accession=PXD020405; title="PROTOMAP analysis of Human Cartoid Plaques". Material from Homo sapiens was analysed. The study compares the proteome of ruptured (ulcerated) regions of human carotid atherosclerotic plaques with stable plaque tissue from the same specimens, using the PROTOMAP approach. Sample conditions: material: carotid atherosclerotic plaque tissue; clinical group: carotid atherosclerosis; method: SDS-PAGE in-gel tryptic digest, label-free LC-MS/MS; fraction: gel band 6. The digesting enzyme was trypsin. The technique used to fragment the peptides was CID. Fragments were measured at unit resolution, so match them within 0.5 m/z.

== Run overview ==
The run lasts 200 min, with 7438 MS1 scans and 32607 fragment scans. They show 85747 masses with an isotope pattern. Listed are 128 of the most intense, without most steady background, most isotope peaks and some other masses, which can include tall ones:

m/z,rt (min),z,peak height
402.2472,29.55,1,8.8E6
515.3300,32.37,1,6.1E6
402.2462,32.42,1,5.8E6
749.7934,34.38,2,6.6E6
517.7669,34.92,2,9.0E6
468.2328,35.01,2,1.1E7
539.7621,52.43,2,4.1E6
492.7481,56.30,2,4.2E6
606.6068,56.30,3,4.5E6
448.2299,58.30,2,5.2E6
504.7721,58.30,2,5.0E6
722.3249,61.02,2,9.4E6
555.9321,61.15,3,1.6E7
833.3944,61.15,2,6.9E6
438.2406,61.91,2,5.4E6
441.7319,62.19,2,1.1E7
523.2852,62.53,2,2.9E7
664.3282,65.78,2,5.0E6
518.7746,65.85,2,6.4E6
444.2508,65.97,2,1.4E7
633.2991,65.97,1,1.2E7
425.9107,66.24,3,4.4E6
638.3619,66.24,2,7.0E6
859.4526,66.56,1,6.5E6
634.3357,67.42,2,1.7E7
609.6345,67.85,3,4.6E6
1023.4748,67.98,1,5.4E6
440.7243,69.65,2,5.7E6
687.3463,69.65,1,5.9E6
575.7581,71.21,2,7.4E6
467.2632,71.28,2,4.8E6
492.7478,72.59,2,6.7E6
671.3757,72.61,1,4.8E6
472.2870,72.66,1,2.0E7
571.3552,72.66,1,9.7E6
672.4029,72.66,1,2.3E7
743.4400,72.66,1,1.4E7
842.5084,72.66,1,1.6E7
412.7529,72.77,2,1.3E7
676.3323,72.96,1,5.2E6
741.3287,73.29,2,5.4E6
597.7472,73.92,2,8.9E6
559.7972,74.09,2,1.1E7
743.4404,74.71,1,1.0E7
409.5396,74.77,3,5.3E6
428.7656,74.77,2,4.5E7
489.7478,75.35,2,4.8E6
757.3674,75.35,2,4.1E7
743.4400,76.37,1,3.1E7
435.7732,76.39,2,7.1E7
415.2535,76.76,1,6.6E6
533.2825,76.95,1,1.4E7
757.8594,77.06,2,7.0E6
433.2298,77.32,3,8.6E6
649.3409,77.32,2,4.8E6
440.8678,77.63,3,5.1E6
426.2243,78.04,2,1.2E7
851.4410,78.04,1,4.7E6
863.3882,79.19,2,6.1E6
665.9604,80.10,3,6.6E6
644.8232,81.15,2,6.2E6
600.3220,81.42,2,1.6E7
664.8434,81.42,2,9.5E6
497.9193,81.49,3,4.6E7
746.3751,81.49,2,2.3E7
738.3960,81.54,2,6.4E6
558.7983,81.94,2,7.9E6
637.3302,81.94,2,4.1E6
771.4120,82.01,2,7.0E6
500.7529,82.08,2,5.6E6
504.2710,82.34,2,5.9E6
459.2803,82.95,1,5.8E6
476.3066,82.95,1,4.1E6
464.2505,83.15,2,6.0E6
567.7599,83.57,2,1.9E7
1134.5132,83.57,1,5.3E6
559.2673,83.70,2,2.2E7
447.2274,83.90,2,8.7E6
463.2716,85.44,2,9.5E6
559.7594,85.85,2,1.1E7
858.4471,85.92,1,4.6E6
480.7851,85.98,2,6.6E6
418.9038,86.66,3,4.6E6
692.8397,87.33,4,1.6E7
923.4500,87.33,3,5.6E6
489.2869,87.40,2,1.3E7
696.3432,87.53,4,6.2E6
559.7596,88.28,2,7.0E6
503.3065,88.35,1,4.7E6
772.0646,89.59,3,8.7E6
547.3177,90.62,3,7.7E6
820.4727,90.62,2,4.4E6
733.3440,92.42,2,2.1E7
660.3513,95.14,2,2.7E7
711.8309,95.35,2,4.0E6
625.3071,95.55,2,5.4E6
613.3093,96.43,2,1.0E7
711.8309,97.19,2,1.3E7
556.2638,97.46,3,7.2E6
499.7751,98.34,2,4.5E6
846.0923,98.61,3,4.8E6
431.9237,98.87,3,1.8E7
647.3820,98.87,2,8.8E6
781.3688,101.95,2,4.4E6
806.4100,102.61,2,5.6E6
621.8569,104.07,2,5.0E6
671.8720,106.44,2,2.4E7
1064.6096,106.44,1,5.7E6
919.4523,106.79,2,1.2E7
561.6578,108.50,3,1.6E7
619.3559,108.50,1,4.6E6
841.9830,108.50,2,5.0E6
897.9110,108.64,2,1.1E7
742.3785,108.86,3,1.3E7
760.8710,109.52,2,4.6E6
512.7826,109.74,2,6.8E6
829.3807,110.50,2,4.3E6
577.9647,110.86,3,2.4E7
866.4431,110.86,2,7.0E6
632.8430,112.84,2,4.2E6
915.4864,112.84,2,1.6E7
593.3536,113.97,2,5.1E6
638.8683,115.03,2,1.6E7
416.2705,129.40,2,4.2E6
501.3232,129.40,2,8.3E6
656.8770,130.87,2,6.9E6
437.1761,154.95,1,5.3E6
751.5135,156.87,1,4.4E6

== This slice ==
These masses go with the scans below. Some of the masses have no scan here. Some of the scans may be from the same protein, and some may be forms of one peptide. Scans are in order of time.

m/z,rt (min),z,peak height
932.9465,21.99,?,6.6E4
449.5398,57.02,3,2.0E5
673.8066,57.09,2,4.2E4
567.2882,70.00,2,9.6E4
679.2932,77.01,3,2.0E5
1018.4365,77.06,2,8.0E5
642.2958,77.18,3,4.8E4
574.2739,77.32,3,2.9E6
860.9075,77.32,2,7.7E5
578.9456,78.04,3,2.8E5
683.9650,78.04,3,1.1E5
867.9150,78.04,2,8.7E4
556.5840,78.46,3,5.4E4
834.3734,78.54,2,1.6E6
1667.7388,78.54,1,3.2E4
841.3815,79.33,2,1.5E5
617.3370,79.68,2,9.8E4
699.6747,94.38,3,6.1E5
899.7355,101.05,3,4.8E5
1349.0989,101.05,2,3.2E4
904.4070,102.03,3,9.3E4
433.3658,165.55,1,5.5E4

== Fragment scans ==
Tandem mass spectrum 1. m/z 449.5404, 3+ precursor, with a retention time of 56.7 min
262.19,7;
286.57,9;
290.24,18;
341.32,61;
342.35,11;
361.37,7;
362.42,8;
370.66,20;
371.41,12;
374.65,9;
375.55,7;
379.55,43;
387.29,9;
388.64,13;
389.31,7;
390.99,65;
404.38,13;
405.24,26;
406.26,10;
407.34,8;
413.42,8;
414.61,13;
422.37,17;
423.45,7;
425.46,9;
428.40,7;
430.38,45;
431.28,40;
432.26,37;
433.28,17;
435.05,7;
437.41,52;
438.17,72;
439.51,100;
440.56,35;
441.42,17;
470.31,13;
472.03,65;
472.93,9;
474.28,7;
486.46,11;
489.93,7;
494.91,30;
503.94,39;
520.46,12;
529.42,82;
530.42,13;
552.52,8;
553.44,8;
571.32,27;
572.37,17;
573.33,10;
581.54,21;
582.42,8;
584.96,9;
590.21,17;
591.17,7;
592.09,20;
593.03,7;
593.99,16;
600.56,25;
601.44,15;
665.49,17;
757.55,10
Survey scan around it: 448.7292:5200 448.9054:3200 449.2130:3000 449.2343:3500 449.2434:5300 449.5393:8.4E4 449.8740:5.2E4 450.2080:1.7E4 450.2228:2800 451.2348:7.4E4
First choice: C[Carbamidomethyl]EDGKWTEPPK (prob. 99%)
Peak labels: 262.19 [a2]; 286.57 [y5^2 or b5-H2O^2]; 290.24 [b2]; 341.32 [y3]; 379.55 [y6^2]; 405.24 [b3]; 406.26 [b3 M+1]; 439.51 [b7^2]; 470.31 [y4]; 472.03 [y8^2]; 503.94 [b8^2]; 529.42 [y9^2]; 552.52 [b9^2]; 571.32 [y5]; 590.21 [b5]; 591.17 [b5 M+1]; 593.99 [y10^2]; 757.55 [y6]

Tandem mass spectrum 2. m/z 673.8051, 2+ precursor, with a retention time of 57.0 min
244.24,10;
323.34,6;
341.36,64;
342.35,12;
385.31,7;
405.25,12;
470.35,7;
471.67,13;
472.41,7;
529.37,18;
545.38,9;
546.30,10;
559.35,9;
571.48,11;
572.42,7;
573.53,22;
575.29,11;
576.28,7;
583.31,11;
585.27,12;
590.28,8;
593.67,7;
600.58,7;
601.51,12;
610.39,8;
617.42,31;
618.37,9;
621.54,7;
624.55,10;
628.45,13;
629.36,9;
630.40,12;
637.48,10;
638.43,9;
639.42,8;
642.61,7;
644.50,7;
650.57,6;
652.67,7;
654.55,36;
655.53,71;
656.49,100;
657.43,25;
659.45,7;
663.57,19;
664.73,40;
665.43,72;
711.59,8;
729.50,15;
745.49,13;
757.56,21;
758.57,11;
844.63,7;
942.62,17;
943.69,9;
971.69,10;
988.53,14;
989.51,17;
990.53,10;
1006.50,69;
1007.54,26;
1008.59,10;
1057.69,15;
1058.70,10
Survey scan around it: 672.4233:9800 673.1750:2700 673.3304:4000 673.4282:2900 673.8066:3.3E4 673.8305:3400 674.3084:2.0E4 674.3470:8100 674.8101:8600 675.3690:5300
Same neutral mass as scan 1, at another charge and at about the same time. Recurring here: scan 1's b3, b5, y3, y4, y5, y6 and y9^2.
First choice: C[Carbamidomethyl]EDGKWTEPPK (prob. 99%)
Peak labels: 244.24 [y2]; 323.34 [y3-H2O]; 341.36 [y3]; 405.25 [b3]; 470.35 [y4]; 529.37 [y9^2]; 571.48 [y5]; 590.28 [b5]; 664.73 [parent-H2O^2]; 757.56 [y6]; 758.57 [y6 M+1]; 942.62 [y8]; 943.69 [y8 M+1]; 988.53 [b8-H2O]; 989.51 [b8-NH3]; 990.53 [b8-NH3 M+1]; 1006.50 [b8]; 1007.54 [b8 M+1]; 1057.69 [y9]; 1058.70 [y9 M+1]

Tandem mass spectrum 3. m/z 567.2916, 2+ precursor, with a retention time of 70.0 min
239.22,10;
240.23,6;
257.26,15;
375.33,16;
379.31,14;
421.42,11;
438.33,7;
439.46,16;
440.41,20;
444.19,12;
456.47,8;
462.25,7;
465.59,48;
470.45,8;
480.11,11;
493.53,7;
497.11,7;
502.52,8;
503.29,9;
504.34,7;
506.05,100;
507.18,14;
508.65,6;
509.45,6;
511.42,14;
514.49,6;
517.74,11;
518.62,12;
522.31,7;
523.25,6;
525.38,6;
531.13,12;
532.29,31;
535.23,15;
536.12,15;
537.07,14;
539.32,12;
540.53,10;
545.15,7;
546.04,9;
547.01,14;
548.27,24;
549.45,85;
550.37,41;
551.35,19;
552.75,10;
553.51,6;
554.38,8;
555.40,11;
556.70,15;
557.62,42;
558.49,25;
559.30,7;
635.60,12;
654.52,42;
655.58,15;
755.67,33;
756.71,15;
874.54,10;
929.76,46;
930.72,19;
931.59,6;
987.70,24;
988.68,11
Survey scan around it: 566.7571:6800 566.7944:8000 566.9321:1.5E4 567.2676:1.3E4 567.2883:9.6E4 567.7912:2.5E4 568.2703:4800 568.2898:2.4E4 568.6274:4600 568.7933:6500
First choice: GM[Oxidation]C[Propionamide]TSPPLIK (prob. 90%)
Peak labels: 379.31 [b3]; 462.25 [b4-H2O]; 465.59 [y8^2]; 470.45 [y4]; 480.11 [b4]; 654.52 [y6]; 655.58 [y6 M+1]; 755.67 [y7]; 756.71 [y7 M+1]; 874.54 [b8]; 929.76 [y8]; 930.72 [y8 M+1]; 987.70 [b9]; 988.68 [b9 M+1]

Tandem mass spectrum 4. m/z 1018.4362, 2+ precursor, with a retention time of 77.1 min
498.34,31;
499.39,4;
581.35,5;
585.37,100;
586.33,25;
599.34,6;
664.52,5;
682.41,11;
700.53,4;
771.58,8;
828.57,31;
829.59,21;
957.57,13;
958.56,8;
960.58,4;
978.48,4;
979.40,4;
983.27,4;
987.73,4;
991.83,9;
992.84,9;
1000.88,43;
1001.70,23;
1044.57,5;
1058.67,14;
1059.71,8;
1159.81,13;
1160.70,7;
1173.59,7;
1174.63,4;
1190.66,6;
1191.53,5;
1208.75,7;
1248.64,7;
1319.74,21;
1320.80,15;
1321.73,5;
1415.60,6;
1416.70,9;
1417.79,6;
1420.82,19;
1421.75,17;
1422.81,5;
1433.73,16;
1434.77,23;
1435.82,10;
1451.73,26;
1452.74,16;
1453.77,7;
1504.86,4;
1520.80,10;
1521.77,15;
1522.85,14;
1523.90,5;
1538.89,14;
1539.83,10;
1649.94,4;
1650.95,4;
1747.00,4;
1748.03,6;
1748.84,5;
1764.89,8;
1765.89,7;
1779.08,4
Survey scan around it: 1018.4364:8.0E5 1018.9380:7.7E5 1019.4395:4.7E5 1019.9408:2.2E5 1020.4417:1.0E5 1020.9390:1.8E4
First choice: QEEQTTC[Carbamidomethyl]TTEGWSPEPR (prob. 99%)
Peak labels: 498.34 [y4]; 499.39 [y4 M+1]; 585.37 [y5]; 586.33 [y5 M+1]; 599.34 [b5-NH3]; 700.53 [b6-NH3]; 771.58 [y6]; 828.57 [y7]; 829.59 [y7 M+1]; 957.57 [y8]; 958.56 [y8 M+1]; 960.58 [b8-H2O]; 978.48 [b8]; 1058.67 [y9]; 1059.71 [y9 M+1]; 1159.81 [y10]; 1160.70 [y10 M+1]; 1190.66 [b10-H2O]; 1208.75 [b10]; 1248.64 [b11-NH3]; 1319.74 [y11]; 1320.80 [y11 M+1]; 1420.82 [y12]; 1421.75 [y12 M+1]; 1433.73 [b12-H2O]; 1434.77 [b12-NH3]; 1435.82 [b12-NH3 M+1]; 1451.73 [b12]; 1452.74 [b12 M+1]; 1504.86 [y13-NH3]; 1520.80 [b13-H2O]; 1521.77 [y13 or b13-NH3]; 1538.89 [b13]; 1539.83 [b13 M+1]; 1649.94 [y14]; 1650.95 [y14 M+1]; 1747.00 [b15-H2O]; 1764.89 [b15]; 1765.89 [b15 M+1]; 1779.08 [y15]

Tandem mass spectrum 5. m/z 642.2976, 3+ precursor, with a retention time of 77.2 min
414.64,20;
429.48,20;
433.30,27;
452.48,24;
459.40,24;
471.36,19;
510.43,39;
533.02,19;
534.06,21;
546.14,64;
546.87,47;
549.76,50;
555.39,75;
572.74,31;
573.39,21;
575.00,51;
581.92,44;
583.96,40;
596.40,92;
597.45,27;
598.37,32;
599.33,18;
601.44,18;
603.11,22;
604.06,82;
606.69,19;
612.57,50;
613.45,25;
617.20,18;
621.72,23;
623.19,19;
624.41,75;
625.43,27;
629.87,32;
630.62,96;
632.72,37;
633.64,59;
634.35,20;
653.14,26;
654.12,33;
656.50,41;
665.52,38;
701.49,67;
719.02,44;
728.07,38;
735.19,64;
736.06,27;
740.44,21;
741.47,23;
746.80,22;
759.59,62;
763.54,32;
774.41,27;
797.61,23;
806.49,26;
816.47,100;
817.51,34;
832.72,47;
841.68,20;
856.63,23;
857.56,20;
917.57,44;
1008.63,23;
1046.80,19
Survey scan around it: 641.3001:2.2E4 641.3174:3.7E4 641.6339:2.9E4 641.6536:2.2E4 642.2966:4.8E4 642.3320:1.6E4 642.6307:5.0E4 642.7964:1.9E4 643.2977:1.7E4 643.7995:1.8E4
First choice: DKVQYEC[Propionamide]ATGYYTAGGK (prob. 70%); alternatively other (prob. 30%)
Peak labels: 433.30 [y5]; 459.40 [y9^2]; 471.36 [b4]; 555.39 [b9^2]; 581.92 [y11^2]; 583.96 [b10^2]; 596.40 [y6]; 597.45 [y6 M+1]; 634.35 [b5]; 665.52 [b11^2]; 728.07 [y13^2]; 741.47 [y7-H2O]; 746.80 [b12^2]; 759.59 [y7]; 763.54 [b6]; 797.61 [b13^2]; 816.47 [y8]; 817.51 [y8 M+1]; 841.68 [y15^2]; 917.57 [y9]; 1008.63 [b8]

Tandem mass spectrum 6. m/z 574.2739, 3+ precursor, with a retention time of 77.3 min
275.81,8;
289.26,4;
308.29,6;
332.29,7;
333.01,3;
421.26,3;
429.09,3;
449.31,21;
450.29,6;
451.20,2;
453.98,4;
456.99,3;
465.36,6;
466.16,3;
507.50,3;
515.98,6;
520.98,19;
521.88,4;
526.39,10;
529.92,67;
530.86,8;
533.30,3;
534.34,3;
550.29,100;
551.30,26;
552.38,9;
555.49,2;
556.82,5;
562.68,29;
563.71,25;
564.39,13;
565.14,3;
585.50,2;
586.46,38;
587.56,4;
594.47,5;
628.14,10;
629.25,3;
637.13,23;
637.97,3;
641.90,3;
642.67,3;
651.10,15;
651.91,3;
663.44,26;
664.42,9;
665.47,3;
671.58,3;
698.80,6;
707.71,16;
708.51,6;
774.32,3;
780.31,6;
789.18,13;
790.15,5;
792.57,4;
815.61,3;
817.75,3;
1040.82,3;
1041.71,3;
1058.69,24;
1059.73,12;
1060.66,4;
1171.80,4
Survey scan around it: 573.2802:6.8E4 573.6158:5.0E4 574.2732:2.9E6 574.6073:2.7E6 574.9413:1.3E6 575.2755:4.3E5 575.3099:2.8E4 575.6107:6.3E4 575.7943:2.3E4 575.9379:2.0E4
First choice: SGYLLHGSNEITC[Carbamidomethyl]NR (prob. 99%)
Peak labels: 275.81 [y4^2]; 289.26 [y2]; 308.29 [b3]; 421.26 [b4]; 449.31 [y3]; 450.29 [y3 M+1]; 453.98 [y7^2]; 465.36 [b9^2]; 529.92 [b10^2]; 533.30 [y4-NH3]; 534.34 [b5]; 550.29 [y4]; 551.30 [y4 M+1]; 586.46 [b11^2]; 594.47 [y10^2]; 628.14 [b12-H2O^2]; 637.13 [b12^2]; 651.10 [y11^2]; 663.44 [y5]; 664.42 [y5 M+1]; 671.58 [b6]; 707.71 [y12^2]; 789.18 [y13^2]; 792.57 [y6]; 815.61 [b8]; 817.75 [y14^2]; 1058.69 [b10]; 1059.73 [b10 M+1]; 1171.80 [b11]

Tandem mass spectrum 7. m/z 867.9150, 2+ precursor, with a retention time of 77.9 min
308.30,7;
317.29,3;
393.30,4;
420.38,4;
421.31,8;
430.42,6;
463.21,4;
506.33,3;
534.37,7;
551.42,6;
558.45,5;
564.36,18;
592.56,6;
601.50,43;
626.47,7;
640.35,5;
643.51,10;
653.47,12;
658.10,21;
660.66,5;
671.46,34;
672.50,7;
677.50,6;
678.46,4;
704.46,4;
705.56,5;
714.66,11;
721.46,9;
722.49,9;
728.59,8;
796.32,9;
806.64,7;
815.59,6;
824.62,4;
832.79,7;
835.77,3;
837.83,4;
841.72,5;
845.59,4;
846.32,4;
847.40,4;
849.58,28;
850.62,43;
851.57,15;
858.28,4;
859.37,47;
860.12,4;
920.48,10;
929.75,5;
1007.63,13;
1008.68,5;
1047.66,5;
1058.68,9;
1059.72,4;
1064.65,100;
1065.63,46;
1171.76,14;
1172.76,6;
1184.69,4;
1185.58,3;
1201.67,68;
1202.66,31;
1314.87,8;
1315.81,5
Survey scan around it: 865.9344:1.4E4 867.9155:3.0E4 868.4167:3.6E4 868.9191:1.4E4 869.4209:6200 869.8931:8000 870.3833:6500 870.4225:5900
Compared with scan 6, this peptide measures about 14.02 Da heavier. Recurring here: scan 6's b3, b4, b5, b6, b8, b10 and b11. Moved by the same mass, divided by the ion's charge: scan 6's y4 to 564.36, y5 to 677.50, y6 to 806.64, y10^2 to 601.50, y11^2 to 658.10.
First choice: SGYLLHGSNEITC[Propionamide]NR (prob. 70%); alternatively other (prob. 30%)
Peak labels: 308.30 [b3]; 393.30 [a4]; 421.31 [b4]; 534.37 [b5]; 564.36 [y4]; 601.50 [y10^2]; 643.51 [a6]; 653.47 [b6-H2O]; 658.10 [y11^2]; 671.46 [b6]; 672.50 [b6 M+1]; 677.50 [y5]; 714.66 [y12^2]; 728.59 [b7]; 796.32 [y13^2]; 806.64 [y6]; 815.59 [b8]; 824.62 [y14^2]; 859.37 [parent-H2O^2]; 920.48 [y7]; 929.75 [b9]; 1007.63 [y8]; 1008.68 [y8 M+1]; 1047.66 [y9-NH3]; 1058.68 [b10]; 1059.72 [b10 M+1]; 1064.65 [y9]; 1065.63 [y9 M+1]; 1171.76 [b11]; 1172.76 [b11 M+1]; 1184.69 [y10-NH3]; 1185.58 [y10-NH3 M+1]; 1201.67 [y10]; 1202.66 [y10 M+1]; 1314.87 [y11]; 1315.81 [y11 M+1]

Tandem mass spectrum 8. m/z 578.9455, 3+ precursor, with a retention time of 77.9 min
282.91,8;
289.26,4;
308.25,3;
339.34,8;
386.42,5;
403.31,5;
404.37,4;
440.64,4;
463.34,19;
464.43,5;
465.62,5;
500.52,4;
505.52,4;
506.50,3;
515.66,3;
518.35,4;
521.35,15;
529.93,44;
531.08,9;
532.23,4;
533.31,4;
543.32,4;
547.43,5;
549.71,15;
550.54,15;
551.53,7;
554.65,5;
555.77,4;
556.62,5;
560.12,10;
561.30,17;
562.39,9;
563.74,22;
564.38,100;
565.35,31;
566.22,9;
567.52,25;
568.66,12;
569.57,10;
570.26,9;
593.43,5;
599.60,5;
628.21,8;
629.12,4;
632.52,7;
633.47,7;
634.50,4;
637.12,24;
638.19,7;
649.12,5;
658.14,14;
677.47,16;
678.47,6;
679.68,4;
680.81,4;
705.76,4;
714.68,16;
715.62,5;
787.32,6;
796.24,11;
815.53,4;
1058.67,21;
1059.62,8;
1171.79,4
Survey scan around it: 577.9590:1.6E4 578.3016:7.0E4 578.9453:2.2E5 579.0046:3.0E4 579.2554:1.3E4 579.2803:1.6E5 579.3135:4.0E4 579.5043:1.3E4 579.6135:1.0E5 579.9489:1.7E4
Against scan 6, this peptide measures about 14.01 Da heavier. Shared peaks include that scan's b3, b8, b10, b10^2, b11, b12^2 and y2. Moved by the same mass, divided by the ion's charge: scan 6's y3 to 463.34, y4 to 564.38, y5 to 677.47, y11^2 to 658.14, y12^2 to 714.68.
First choice: SGYLLHGSNEITC[Propionamide]NR (prob. 90%)
Peak labels: 289.26 [y2]; 308.25 [b3]; 403.31 [b4-H2O]; 463.34 [y3]; 464.43 [y3 M+1]; 529.93 [b10^2]; 564.38 [y4]; 565.35 [y4 M+1]; 637.12 [b12^2]; 658.14 [y11^2]; 677.47 [y5]; 678.47 [y5 M+1]; 714.68 [y12^2]; 796.24 [y13^2]; 815.53 [b8]; 1058.67 [b10]; 1059.62 [b10 M+1]; 1171.79 [b11]

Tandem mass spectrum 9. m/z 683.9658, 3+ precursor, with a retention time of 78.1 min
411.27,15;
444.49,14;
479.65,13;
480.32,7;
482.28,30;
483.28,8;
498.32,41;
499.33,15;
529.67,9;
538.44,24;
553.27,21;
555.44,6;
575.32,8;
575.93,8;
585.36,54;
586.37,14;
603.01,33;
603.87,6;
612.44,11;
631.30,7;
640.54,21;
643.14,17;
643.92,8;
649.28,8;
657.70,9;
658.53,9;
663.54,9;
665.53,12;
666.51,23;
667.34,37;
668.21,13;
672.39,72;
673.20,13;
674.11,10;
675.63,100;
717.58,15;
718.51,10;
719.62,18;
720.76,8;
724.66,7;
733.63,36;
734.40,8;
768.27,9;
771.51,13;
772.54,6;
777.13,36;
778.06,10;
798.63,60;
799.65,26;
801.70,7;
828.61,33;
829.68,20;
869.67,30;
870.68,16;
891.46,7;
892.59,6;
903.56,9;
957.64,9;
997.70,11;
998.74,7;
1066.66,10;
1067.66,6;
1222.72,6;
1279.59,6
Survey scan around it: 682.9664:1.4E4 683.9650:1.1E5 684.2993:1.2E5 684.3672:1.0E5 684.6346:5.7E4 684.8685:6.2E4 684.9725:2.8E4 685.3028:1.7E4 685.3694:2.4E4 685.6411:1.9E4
Compared with scan 4, the neutral mass is about 14.02 Da heavier. Recurring here: scan 4's y4, y5, y6, y7 and y8. Moved by the same mass: that scan's b10 to 1222.72.
First choice: QEEQTTC[Propionamide]TTEGWSPEPR (prob. 70%); alternatively other (prob. 30%)
Peak labels: 479.65 [y8^2]; 480.32 [y4-H2O]; 498.32 [y4]; 499.33 [y4 M+1]; 538.44 [b9-H2O^2]; 585.36 [y5]; 586.37 [y5 M+1]; 603.01 [b10-H2O^2]; 631.30 [b11-H2O^2]; 640.54 [b11^2]; 667.34 [y11^2]; 724.66 [b12-H2O^2]; 733.63 [b12^2]; 771.51 [y6]; 772.54 [y6 M+1]; 777.13 [b13^2]; 828.61 [y7]; 829.68 [y7 M+1]; 891.46 [b7]; 957.64 [y8]; 1222.72 [b10]; 1279.59 [b11]

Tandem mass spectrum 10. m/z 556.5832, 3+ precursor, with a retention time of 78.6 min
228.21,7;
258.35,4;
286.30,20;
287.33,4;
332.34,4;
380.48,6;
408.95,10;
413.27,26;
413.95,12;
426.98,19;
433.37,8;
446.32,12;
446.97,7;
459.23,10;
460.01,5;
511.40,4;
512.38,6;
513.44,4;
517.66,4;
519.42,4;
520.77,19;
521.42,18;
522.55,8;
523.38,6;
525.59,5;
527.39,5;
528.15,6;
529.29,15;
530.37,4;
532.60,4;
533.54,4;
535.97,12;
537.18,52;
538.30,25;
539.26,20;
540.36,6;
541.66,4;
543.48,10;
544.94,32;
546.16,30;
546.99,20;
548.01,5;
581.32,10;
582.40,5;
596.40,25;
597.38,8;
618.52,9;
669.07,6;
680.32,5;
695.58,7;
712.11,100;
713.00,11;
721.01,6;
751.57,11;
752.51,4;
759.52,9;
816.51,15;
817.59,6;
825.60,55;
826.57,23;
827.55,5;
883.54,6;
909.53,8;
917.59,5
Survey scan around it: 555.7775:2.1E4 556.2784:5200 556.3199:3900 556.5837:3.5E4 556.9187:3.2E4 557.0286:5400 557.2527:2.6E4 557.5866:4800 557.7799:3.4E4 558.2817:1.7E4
First choice: VQYEC[Carbamidomethyl]ATGYYTAGGK (prob. 99%)
Peak labels: 228.21 [b2]; 332.34 [y4]; 380.48 [y7^2]; 408.95 [y8^2]; 426.98 [b7^2]; 433.37 [y5]; 446.32 [b8-H2O^2]; 459.23 [y9^2]; 537.18 [b9^2]; 596.40 [y6]; 597.38 [y6 M+1]; 618.52 [b10^2]; 680.32 [b5]; 712.11 [y13-H2O^2]; 721.01 [y13^2]; 751.57 [b6]; 759.52 [y7]; 816.51 [y8]; 817.59 [y8 M+1]; 909.53 [b8]; 917.59 [y9]

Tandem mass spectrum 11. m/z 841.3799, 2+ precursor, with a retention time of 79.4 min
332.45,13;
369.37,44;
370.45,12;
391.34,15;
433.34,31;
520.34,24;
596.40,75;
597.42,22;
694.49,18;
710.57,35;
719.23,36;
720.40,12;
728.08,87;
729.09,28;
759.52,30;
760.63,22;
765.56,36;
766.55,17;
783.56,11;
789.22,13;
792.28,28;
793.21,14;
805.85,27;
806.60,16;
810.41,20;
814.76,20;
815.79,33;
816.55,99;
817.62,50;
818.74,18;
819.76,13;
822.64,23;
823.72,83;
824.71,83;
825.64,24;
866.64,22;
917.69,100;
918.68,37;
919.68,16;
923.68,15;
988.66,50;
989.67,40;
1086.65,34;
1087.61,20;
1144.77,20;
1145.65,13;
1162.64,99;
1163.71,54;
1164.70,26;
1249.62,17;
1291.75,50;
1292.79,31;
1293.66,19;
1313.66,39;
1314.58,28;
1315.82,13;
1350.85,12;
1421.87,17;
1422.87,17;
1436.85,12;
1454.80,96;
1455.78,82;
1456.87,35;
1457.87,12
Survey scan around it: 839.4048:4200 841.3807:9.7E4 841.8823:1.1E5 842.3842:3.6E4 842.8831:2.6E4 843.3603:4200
Relative to scan 10, this peptide measures about 14.02 Da heavier. The peaks in common include that scan's y4, y5, y6, y7, y8 and y9. Shifted by that mass, divided by the ion's charge: scan 10's b5 to 694.49, b6 to 765.56, b8 to 923.68, y13^2 to 728.08.
First choice: VQYEC[Propionamide]ATGYYTAGGK (prob. 90%)
Peak labels: 332.45 [y4]; 391.34 [b3]; 433.34 [y5]; 520.34 [b4]; 596.40 [y6]; 597.42 [y6 M+1]; 694.49 [b5]; 728.08 [y13^2]; 759.52 [y7]; 765.56 [b6]; 766.55 [b6 M+1]; 792.28 [y14^2]; 816.55 [y8]; 817.62 [y8 M+1]; 866.64 [b7]; 917.69 [y9]; 918.68 [y9 M+1]; 923.68 [b8]; 988.66 [y10]; 989.67 [y10 M+1]; 1086.65 [b9]; 1087.61 [b9 M+1]; 1144.77 [y11-H2O]; 1162.64 [y11]; 1163.71 [y11 M+1]; 1249.62 [b10]; 1291.75 [y12]; 1292.79 [y12 M+1]; 1350.85 [b11]; 1421.87 [b12]; 1422.87 [b12 M+1]; 1436.85 [y13-H2O]; 1454.80 [y13]; 1455.78 [y13 M+1]

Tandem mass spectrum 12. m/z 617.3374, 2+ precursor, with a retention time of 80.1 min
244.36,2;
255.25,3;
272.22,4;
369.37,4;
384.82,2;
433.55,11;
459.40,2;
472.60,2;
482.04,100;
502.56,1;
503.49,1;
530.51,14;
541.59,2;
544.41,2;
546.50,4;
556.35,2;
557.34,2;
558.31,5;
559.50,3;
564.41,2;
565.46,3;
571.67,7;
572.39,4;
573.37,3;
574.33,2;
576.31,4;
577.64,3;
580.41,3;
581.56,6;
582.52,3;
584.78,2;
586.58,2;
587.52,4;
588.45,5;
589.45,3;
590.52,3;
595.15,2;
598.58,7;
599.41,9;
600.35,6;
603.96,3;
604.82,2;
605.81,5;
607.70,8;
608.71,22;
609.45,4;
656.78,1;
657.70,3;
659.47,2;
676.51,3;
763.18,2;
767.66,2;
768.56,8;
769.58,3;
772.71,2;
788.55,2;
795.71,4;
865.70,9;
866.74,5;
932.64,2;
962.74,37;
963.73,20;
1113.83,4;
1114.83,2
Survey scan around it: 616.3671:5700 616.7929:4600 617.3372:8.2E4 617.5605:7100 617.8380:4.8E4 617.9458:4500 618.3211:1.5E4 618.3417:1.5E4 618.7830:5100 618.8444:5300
First choice: C[Propionamide]PPPPLPINSK (prob. 65%); alternatively other (prob. 35%)
Peak labels: 272.22 [b2]; 369.37 [b3]; 384.82 [y7^2]; 433.55 [y8^2]; 482.04 [y9^2]; 530.51 [y10^2]; 558.31 [y5]; 559.50 [y5 M+1]; 608.71 [parent-H2O^2]; 676.51 [b6]; 768.56 [y7]; 769.58 [y7 M+1]; 865.70 [y8]; 866.74 [y8 M+1]; 962.74 [y9]; 963.73 [y9 M+1]

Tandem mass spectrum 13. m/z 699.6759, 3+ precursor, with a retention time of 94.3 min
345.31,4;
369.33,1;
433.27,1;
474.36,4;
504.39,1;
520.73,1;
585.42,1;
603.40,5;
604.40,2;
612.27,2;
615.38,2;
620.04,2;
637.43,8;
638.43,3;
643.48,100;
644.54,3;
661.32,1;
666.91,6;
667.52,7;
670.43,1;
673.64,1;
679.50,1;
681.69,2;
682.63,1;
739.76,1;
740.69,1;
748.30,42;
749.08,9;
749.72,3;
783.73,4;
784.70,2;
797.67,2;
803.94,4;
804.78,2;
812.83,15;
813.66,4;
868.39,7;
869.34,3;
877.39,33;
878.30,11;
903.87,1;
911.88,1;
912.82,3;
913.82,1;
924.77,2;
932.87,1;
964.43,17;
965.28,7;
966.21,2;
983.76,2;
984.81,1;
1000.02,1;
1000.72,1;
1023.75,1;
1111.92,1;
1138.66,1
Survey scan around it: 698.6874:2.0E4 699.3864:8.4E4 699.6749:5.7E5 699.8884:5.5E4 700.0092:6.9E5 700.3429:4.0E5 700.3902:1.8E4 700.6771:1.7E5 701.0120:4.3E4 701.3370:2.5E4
First choice: VAC[Propionamide]EEPPFIENGAANLHSK (prob. 75%); alternatively other (prob. 25%)
Peak labels: 345.31 [b3]; 474.36 [b4]; 603.40 [b5]; 604.40 [b5 M+1]; 637.43 [y17-H2O^3 or y17-NH3^3]; 666.91 [y18^3]; 748.30 [y14^2]; 812.83 [y15^2]; 877.39 [y16^2]; 964.43 [y17^2]

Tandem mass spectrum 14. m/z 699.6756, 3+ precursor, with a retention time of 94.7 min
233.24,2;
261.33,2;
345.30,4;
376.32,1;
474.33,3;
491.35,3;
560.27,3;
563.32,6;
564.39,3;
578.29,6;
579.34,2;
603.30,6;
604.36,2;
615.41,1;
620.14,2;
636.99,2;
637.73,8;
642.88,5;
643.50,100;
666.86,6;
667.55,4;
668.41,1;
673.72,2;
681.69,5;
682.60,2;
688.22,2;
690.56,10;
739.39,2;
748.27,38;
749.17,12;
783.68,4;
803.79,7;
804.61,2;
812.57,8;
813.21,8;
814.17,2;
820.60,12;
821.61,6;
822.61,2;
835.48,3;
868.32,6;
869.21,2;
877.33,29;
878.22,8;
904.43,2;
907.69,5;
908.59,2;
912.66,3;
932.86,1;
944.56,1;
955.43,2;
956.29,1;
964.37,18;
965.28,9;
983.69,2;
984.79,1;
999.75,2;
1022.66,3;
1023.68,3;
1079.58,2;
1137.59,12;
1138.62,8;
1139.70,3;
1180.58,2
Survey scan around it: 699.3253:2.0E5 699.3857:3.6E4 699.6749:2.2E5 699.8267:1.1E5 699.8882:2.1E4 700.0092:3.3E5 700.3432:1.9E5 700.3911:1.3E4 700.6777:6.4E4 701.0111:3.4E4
First choice: VAC[Propionamide]EEPPFIENGAANLHSK (prob. 40%); alternatively other (prob. 60%)
Peak labels: 345.30 [b3]; 474.33 [b4]; 603.30 [b5]; 604.36 [b5 M+1]; 690.56 [y13-H2O^2]; 748.27 [y14^2]; 812.57 [y15^2]; 877.33 [y16^2]; 964.37 [y17^2]

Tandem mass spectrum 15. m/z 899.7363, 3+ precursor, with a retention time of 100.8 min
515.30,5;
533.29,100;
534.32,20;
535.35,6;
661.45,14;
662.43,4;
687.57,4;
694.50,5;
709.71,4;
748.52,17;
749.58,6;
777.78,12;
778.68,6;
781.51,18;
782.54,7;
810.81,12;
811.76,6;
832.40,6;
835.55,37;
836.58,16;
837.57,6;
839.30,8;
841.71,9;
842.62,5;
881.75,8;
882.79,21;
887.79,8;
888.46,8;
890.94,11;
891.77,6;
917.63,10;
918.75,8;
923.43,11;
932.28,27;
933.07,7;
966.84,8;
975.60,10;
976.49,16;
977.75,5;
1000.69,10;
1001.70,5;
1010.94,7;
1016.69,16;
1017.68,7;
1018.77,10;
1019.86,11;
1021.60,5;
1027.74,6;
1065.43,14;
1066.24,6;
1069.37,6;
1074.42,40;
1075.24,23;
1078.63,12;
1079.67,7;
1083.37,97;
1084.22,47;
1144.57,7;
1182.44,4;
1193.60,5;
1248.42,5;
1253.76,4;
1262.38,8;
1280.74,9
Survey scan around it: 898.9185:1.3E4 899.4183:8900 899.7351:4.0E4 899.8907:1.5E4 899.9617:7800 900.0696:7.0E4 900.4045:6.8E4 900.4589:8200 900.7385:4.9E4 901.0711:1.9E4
First choice: TTGGKDEEVVQC[Carbamidomethyl]LSDGWSSQPTC[Carbamidomethyl]R (prob. 99%)
Peak labels: 533.29 [y4]; 534.32 [y4 M+1]; 661.45 [y5]; 662.43 [y5 M+1]; 709.71 [b13^2]; 748.52 [y6]; 749.58 [y6 M+1]; 777.78 [y13^2]; 810.81 [b15^2]; 835.55 [y7]; 836.58 [y7 M+1]; 839.30 [b16^2]; 841.71 [y14^2]; 890.94 [y15^2]; 917.63 [b9]; 918.75 [b9 M+1]; 932.28 [b17^2]; 975.60 [b18^2]; 1016.69 [b10]; 1017.68 [b10 M+1]; 1021.60 [y8]; 1074.42 [b20-H2O^2]; 1078.63 [y9]; 1079.67 [y9 M+1]; 1083.37 [b20^2]; 1193.60 [y10]; 1248.42 [y22^2]; 1262.38 [b23^2]; 1280.74 [y11]

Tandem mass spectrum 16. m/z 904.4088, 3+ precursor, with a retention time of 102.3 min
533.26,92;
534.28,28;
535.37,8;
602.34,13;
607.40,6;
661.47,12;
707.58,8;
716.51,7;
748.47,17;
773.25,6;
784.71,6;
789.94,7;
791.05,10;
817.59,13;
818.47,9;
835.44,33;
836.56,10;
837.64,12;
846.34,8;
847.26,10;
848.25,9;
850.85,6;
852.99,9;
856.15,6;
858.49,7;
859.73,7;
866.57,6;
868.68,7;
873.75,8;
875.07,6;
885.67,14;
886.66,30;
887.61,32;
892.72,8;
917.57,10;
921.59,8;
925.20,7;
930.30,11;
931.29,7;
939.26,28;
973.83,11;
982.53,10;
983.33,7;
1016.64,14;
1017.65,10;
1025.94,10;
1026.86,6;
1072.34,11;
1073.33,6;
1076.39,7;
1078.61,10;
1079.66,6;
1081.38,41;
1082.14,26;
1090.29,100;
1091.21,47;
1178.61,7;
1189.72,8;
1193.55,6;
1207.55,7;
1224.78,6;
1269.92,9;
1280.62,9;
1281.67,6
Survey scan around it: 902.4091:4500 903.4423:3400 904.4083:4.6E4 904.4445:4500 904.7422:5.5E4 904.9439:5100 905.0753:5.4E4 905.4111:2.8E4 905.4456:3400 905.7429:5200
Relative to scan 15, this peptide measures about 14.02 Da heavier. Recurring here: scan 15's b10, y4, y5, y6, y7, y9, y10 and y11. Moved by the same mass, divided by the ion's charge: that scan's b13^2 to 716.51, b15^2 to 817.59, b17^2 to 939.26, b18^2 to 982.53, b20^2 to 1090.29.
First choice: TTGGKDEEVVQC[Propionamide]LSDGWSSQPTC[Carbamidomethyl]R (prob. 70%); alternatively other (prob. 30%)
Peak labels: 533.26 [y4]; 534.28 [y4 M+1]; 661.47 [y5]; 707.58 [b13-H2O^2]; 716.51 [b13^2]; 748.47 [y6]; 817.59 [b15^2]; 835.44 [y7]; 836.56 [y7 M+1]; 917.57 [b9]; 939.26 [b17^2]; 982.53 [b18^2]; 1016.64 [b10]; 1017.65 [b10 M+1]; 1025.94 [b19^2]; 1078.61 [y9]; 1079.66 [y9 M+1]; 1081.38 [b20-H2O^2]; 1090.29 [b20^2]; 1193.55 [y10]; 1280.62 [y11]; 1281.67 [y11 M+1]

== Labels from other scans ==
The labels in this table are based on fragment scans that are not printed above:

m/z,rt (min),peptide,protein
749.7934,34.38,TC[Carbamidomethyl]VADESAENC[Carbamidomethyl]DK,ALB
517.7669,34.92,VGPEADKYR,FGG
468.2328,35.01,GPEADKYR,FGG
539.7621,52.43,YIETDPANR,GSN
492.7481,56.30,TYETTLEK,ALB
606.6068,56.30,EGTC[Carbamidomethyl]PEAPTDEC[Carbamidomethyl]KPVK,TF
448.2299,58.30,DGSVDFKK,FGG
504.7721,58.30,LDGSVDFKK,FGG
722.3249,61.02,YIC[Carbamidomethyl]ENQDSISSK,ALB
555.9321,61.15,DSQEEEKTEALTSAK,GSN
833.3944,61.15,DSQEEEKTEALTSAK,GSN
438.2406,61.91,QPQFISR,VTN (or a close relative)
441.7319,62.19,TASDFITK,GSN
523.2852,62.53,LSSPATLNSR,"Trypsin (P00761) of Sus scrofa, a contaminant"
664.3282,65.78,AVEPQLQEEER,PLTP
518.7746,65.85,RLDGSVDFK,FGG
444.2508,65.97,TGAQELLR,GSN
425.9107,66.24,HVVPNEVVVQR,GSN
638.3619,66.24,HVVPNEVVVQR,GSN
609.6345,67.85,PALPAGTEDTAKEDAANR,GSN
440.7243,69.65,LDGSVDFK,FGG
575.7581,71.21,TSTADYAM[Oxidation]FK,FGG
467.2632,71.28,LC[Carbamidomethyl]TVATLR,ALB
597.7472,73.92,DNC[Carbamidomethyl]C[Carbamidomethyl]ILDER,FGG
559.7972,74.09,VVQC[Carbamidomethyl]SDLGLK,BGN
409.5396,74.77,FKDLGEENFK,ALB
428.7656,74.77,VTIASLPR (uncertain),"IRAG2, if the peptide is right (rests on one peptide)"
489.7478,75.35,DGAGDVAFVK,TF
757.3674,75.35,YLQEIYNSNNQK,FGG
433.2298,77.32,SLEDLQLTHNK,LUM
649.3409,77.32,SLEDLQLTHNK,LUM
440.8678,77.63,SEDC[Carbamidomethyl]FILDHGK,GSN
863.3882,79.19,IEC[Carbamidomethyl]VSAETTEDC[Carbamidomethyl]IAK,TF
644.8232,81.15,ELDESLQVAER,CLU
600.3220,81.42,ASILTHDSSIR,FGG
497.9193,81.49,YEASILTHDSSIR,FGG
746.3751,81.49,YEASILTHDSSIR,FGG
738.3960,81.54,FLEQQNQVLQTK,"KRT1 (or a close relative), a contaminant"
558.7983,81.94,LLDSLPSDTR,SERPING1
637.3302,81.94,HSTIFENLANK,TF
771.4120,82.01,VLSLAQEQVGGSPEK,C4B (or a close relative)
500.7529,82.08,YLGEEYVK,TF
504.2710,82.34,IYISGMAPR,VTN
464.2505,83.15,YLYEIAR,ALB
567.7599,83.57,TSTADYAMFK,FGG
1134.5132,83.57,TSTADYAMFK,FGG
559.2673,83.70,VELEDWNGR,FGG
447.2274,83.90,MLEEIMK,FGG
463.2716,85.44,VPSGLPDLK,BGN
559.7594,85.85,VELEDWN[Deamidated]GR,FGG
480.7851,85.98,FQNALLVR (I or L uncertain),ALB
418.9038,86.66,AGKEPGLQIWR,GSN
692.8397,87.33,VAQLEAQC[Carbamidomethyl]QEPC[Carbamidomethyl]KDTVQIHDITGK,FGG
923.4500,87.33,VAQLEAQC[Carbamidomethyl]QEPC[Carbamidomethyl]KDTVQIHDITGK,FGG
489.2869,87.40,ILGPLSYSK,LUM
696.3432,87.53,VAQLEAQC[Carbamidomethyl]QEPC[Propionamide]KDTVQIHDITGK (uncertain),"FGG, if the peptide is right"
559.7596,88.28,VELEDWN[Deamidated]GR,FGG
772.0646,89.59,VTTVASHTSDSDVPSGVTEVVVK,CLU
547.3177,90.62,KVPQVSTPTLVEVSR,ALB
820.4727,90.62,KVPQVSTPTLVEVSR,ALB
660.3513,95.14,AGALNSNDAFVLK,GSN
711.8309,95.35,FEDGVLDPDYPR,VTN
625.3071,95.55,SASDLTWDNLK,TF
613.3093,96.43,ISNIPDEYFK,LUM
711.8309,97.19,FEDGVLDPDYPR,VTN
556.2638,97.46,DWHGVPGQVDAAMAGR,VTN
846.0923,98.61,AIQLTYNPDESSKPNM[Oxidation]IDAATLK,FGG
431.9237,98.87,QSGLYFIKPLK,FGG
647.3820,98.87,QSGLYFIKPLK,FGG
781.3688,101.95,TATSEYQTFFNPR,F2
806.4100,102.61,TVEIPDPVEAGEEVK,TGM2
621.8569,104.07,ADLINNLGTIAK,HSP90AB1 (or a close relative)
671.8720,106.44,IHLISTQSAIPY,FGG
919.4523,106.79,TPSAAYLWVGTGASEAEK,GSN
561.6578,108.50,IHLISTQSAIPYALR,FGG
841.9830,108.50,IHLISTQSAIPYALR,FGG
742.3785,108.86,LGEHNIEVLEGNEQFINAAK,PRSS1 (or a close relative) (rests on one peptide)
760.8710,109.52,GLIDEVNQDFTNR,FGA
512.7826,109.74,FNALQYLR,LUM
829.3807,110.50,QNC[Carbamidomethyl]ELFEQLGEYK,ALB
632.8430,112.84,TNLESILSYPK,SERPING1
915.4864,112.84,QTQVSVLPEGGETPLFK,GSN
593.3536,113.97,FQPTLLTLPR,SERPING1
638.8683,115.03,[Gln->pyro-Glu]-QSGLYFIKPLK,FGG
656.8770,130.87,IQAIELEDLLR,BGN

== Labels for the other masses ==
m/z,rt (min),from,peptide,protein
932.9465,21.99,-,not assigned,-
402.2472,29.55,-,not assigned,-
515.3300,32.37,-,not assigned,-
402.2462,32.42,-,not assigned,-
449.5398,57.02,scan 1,C[Carbamidomethyl]EDGKWTEPPK,F13B
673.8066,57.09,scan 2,C[Carbamidomethyl]EDGKWTEPPK,F13B
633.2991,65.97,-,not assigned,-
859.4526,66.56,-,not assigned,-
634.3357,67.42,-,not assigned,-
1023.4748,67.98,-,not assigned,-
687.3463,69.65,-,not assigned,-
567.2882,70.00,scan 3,GM[Oxidation]C[Propionamide]TSPPLIK,F13B
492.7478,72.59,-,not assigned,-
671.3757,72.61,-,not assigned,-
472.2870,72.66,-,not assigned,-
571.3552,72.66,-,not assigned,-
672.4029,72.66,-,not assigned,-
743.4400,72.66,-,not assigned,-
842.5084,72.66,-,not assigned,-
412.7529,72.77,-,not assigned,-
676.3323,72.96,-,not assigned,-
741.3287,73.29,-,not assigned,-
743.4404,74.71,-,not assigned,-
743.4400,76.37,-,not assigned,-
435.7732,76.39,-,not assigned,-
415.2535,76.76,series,"probably an ethoxylated polymer, in a series with steps of C2H4O",-
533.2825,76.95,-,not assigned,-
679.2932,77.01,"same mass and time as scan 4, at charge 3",QEEQTTC[Carbamidomethyl]TTEGWSPEPR,F13B
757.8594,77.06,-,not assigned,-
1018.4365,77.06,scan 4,QEEQTTC[Carbamidomethyl]TTEGWSPEPR,F13B
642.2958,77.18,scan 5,DKVQYEC[Propionamide]ATGYYTAGGK (uncertain),"F13B, if the peptide is right"
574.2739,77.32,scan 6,SGYLLHGSNEITC[Carbamidomethyl]NR,F13B
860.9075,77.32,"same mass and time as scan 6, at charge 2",SGYLLHGSNEITC[Carbamidomethyl]NR,F13B
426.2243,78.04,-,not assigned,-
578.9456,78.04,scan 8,SGYLLHGSNEITC[Propionamide]NR,F13B
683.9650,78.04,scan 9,QEEQTTC[Propionamide]TTEGWSPEPR (uncertain),"F13B, if the peptide is right"
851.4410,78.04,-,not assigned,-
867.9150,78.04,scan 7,SGYLLHGSNEITC[Propionamide]NR (uncertain),"F13B, if the peptide is right"
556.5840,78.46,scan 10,VQYEC[Carbamidomethyl]ATGYYTAGGK,F13B
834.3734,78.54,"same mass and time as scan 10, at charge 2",VQYEC[Carbamidomethyl]ATGYYTAGGK,F13B
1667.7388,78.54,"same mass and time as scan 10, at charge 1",VQYEC[Carbamidomethyl]ATGYYTAGGK,F13B
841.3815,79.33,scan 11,VQYEC[Propionamide]ATGYYTAGGK,F13B
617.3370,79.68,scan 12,C[Propionamide]PPPPLPINSK (uncertain),"F13B, if the peptide is right"
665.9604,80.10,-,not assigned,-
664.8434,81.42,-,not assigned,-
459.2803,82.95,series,"probably an ethoxylated polymer, in a series with steps of C2H4O",-
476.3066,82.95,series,"probably an ethoxylated polymer, in a series with steps of C2H4O",-
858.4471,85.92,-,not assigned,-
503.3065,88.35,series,"probably an ethoxylated polymer, in a series with steps of C2H4O",-
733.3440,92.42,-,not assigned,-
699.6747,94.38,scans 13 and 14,VAC[Propionamide]EEPPFIENGAANLHSK (uncertain),"F13B, if the peptide is right"
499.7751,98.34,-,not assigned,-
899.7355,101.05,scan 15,TTGGKDEEVVQC[Carbamidomethyl]LSDGWSSQPTC[Carbamidomethyl]R,F13B
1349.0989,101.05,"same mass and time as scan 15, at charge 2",TTGGKDEEVVQC[Carbamidomethyl]LSDGWSSQPTC[Carbamidomethyl]R,F13B
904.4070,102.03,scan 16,TTGGKDEEVVQC[Propionamide]LSDGWSSQPTC[Carbamidomethyl]R (uncertain),"F13B, if the peptide is right"
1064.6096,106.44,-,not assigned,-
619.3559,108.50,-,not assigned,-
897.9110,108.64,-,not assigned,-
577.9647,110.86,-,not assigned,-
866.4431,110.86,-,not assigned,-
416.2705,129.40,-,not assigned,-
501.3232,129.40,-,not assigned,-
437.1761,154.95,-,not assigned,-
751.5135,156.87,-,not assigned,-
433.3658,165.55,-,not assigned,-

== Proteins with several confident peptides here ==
- Scans 1, 2, 3, 4, 6, 8, 10, 11 and 15: 6 peptides of Coagulation factor XIII B chain (F13B, P05160). These scans cover residues 70-86, 124-147, 176-190, 316-326, 366-380 and 522-531 of its 661 residues. Scans 5, 7, 9, 12, 13, 14 and 16 may belong here too.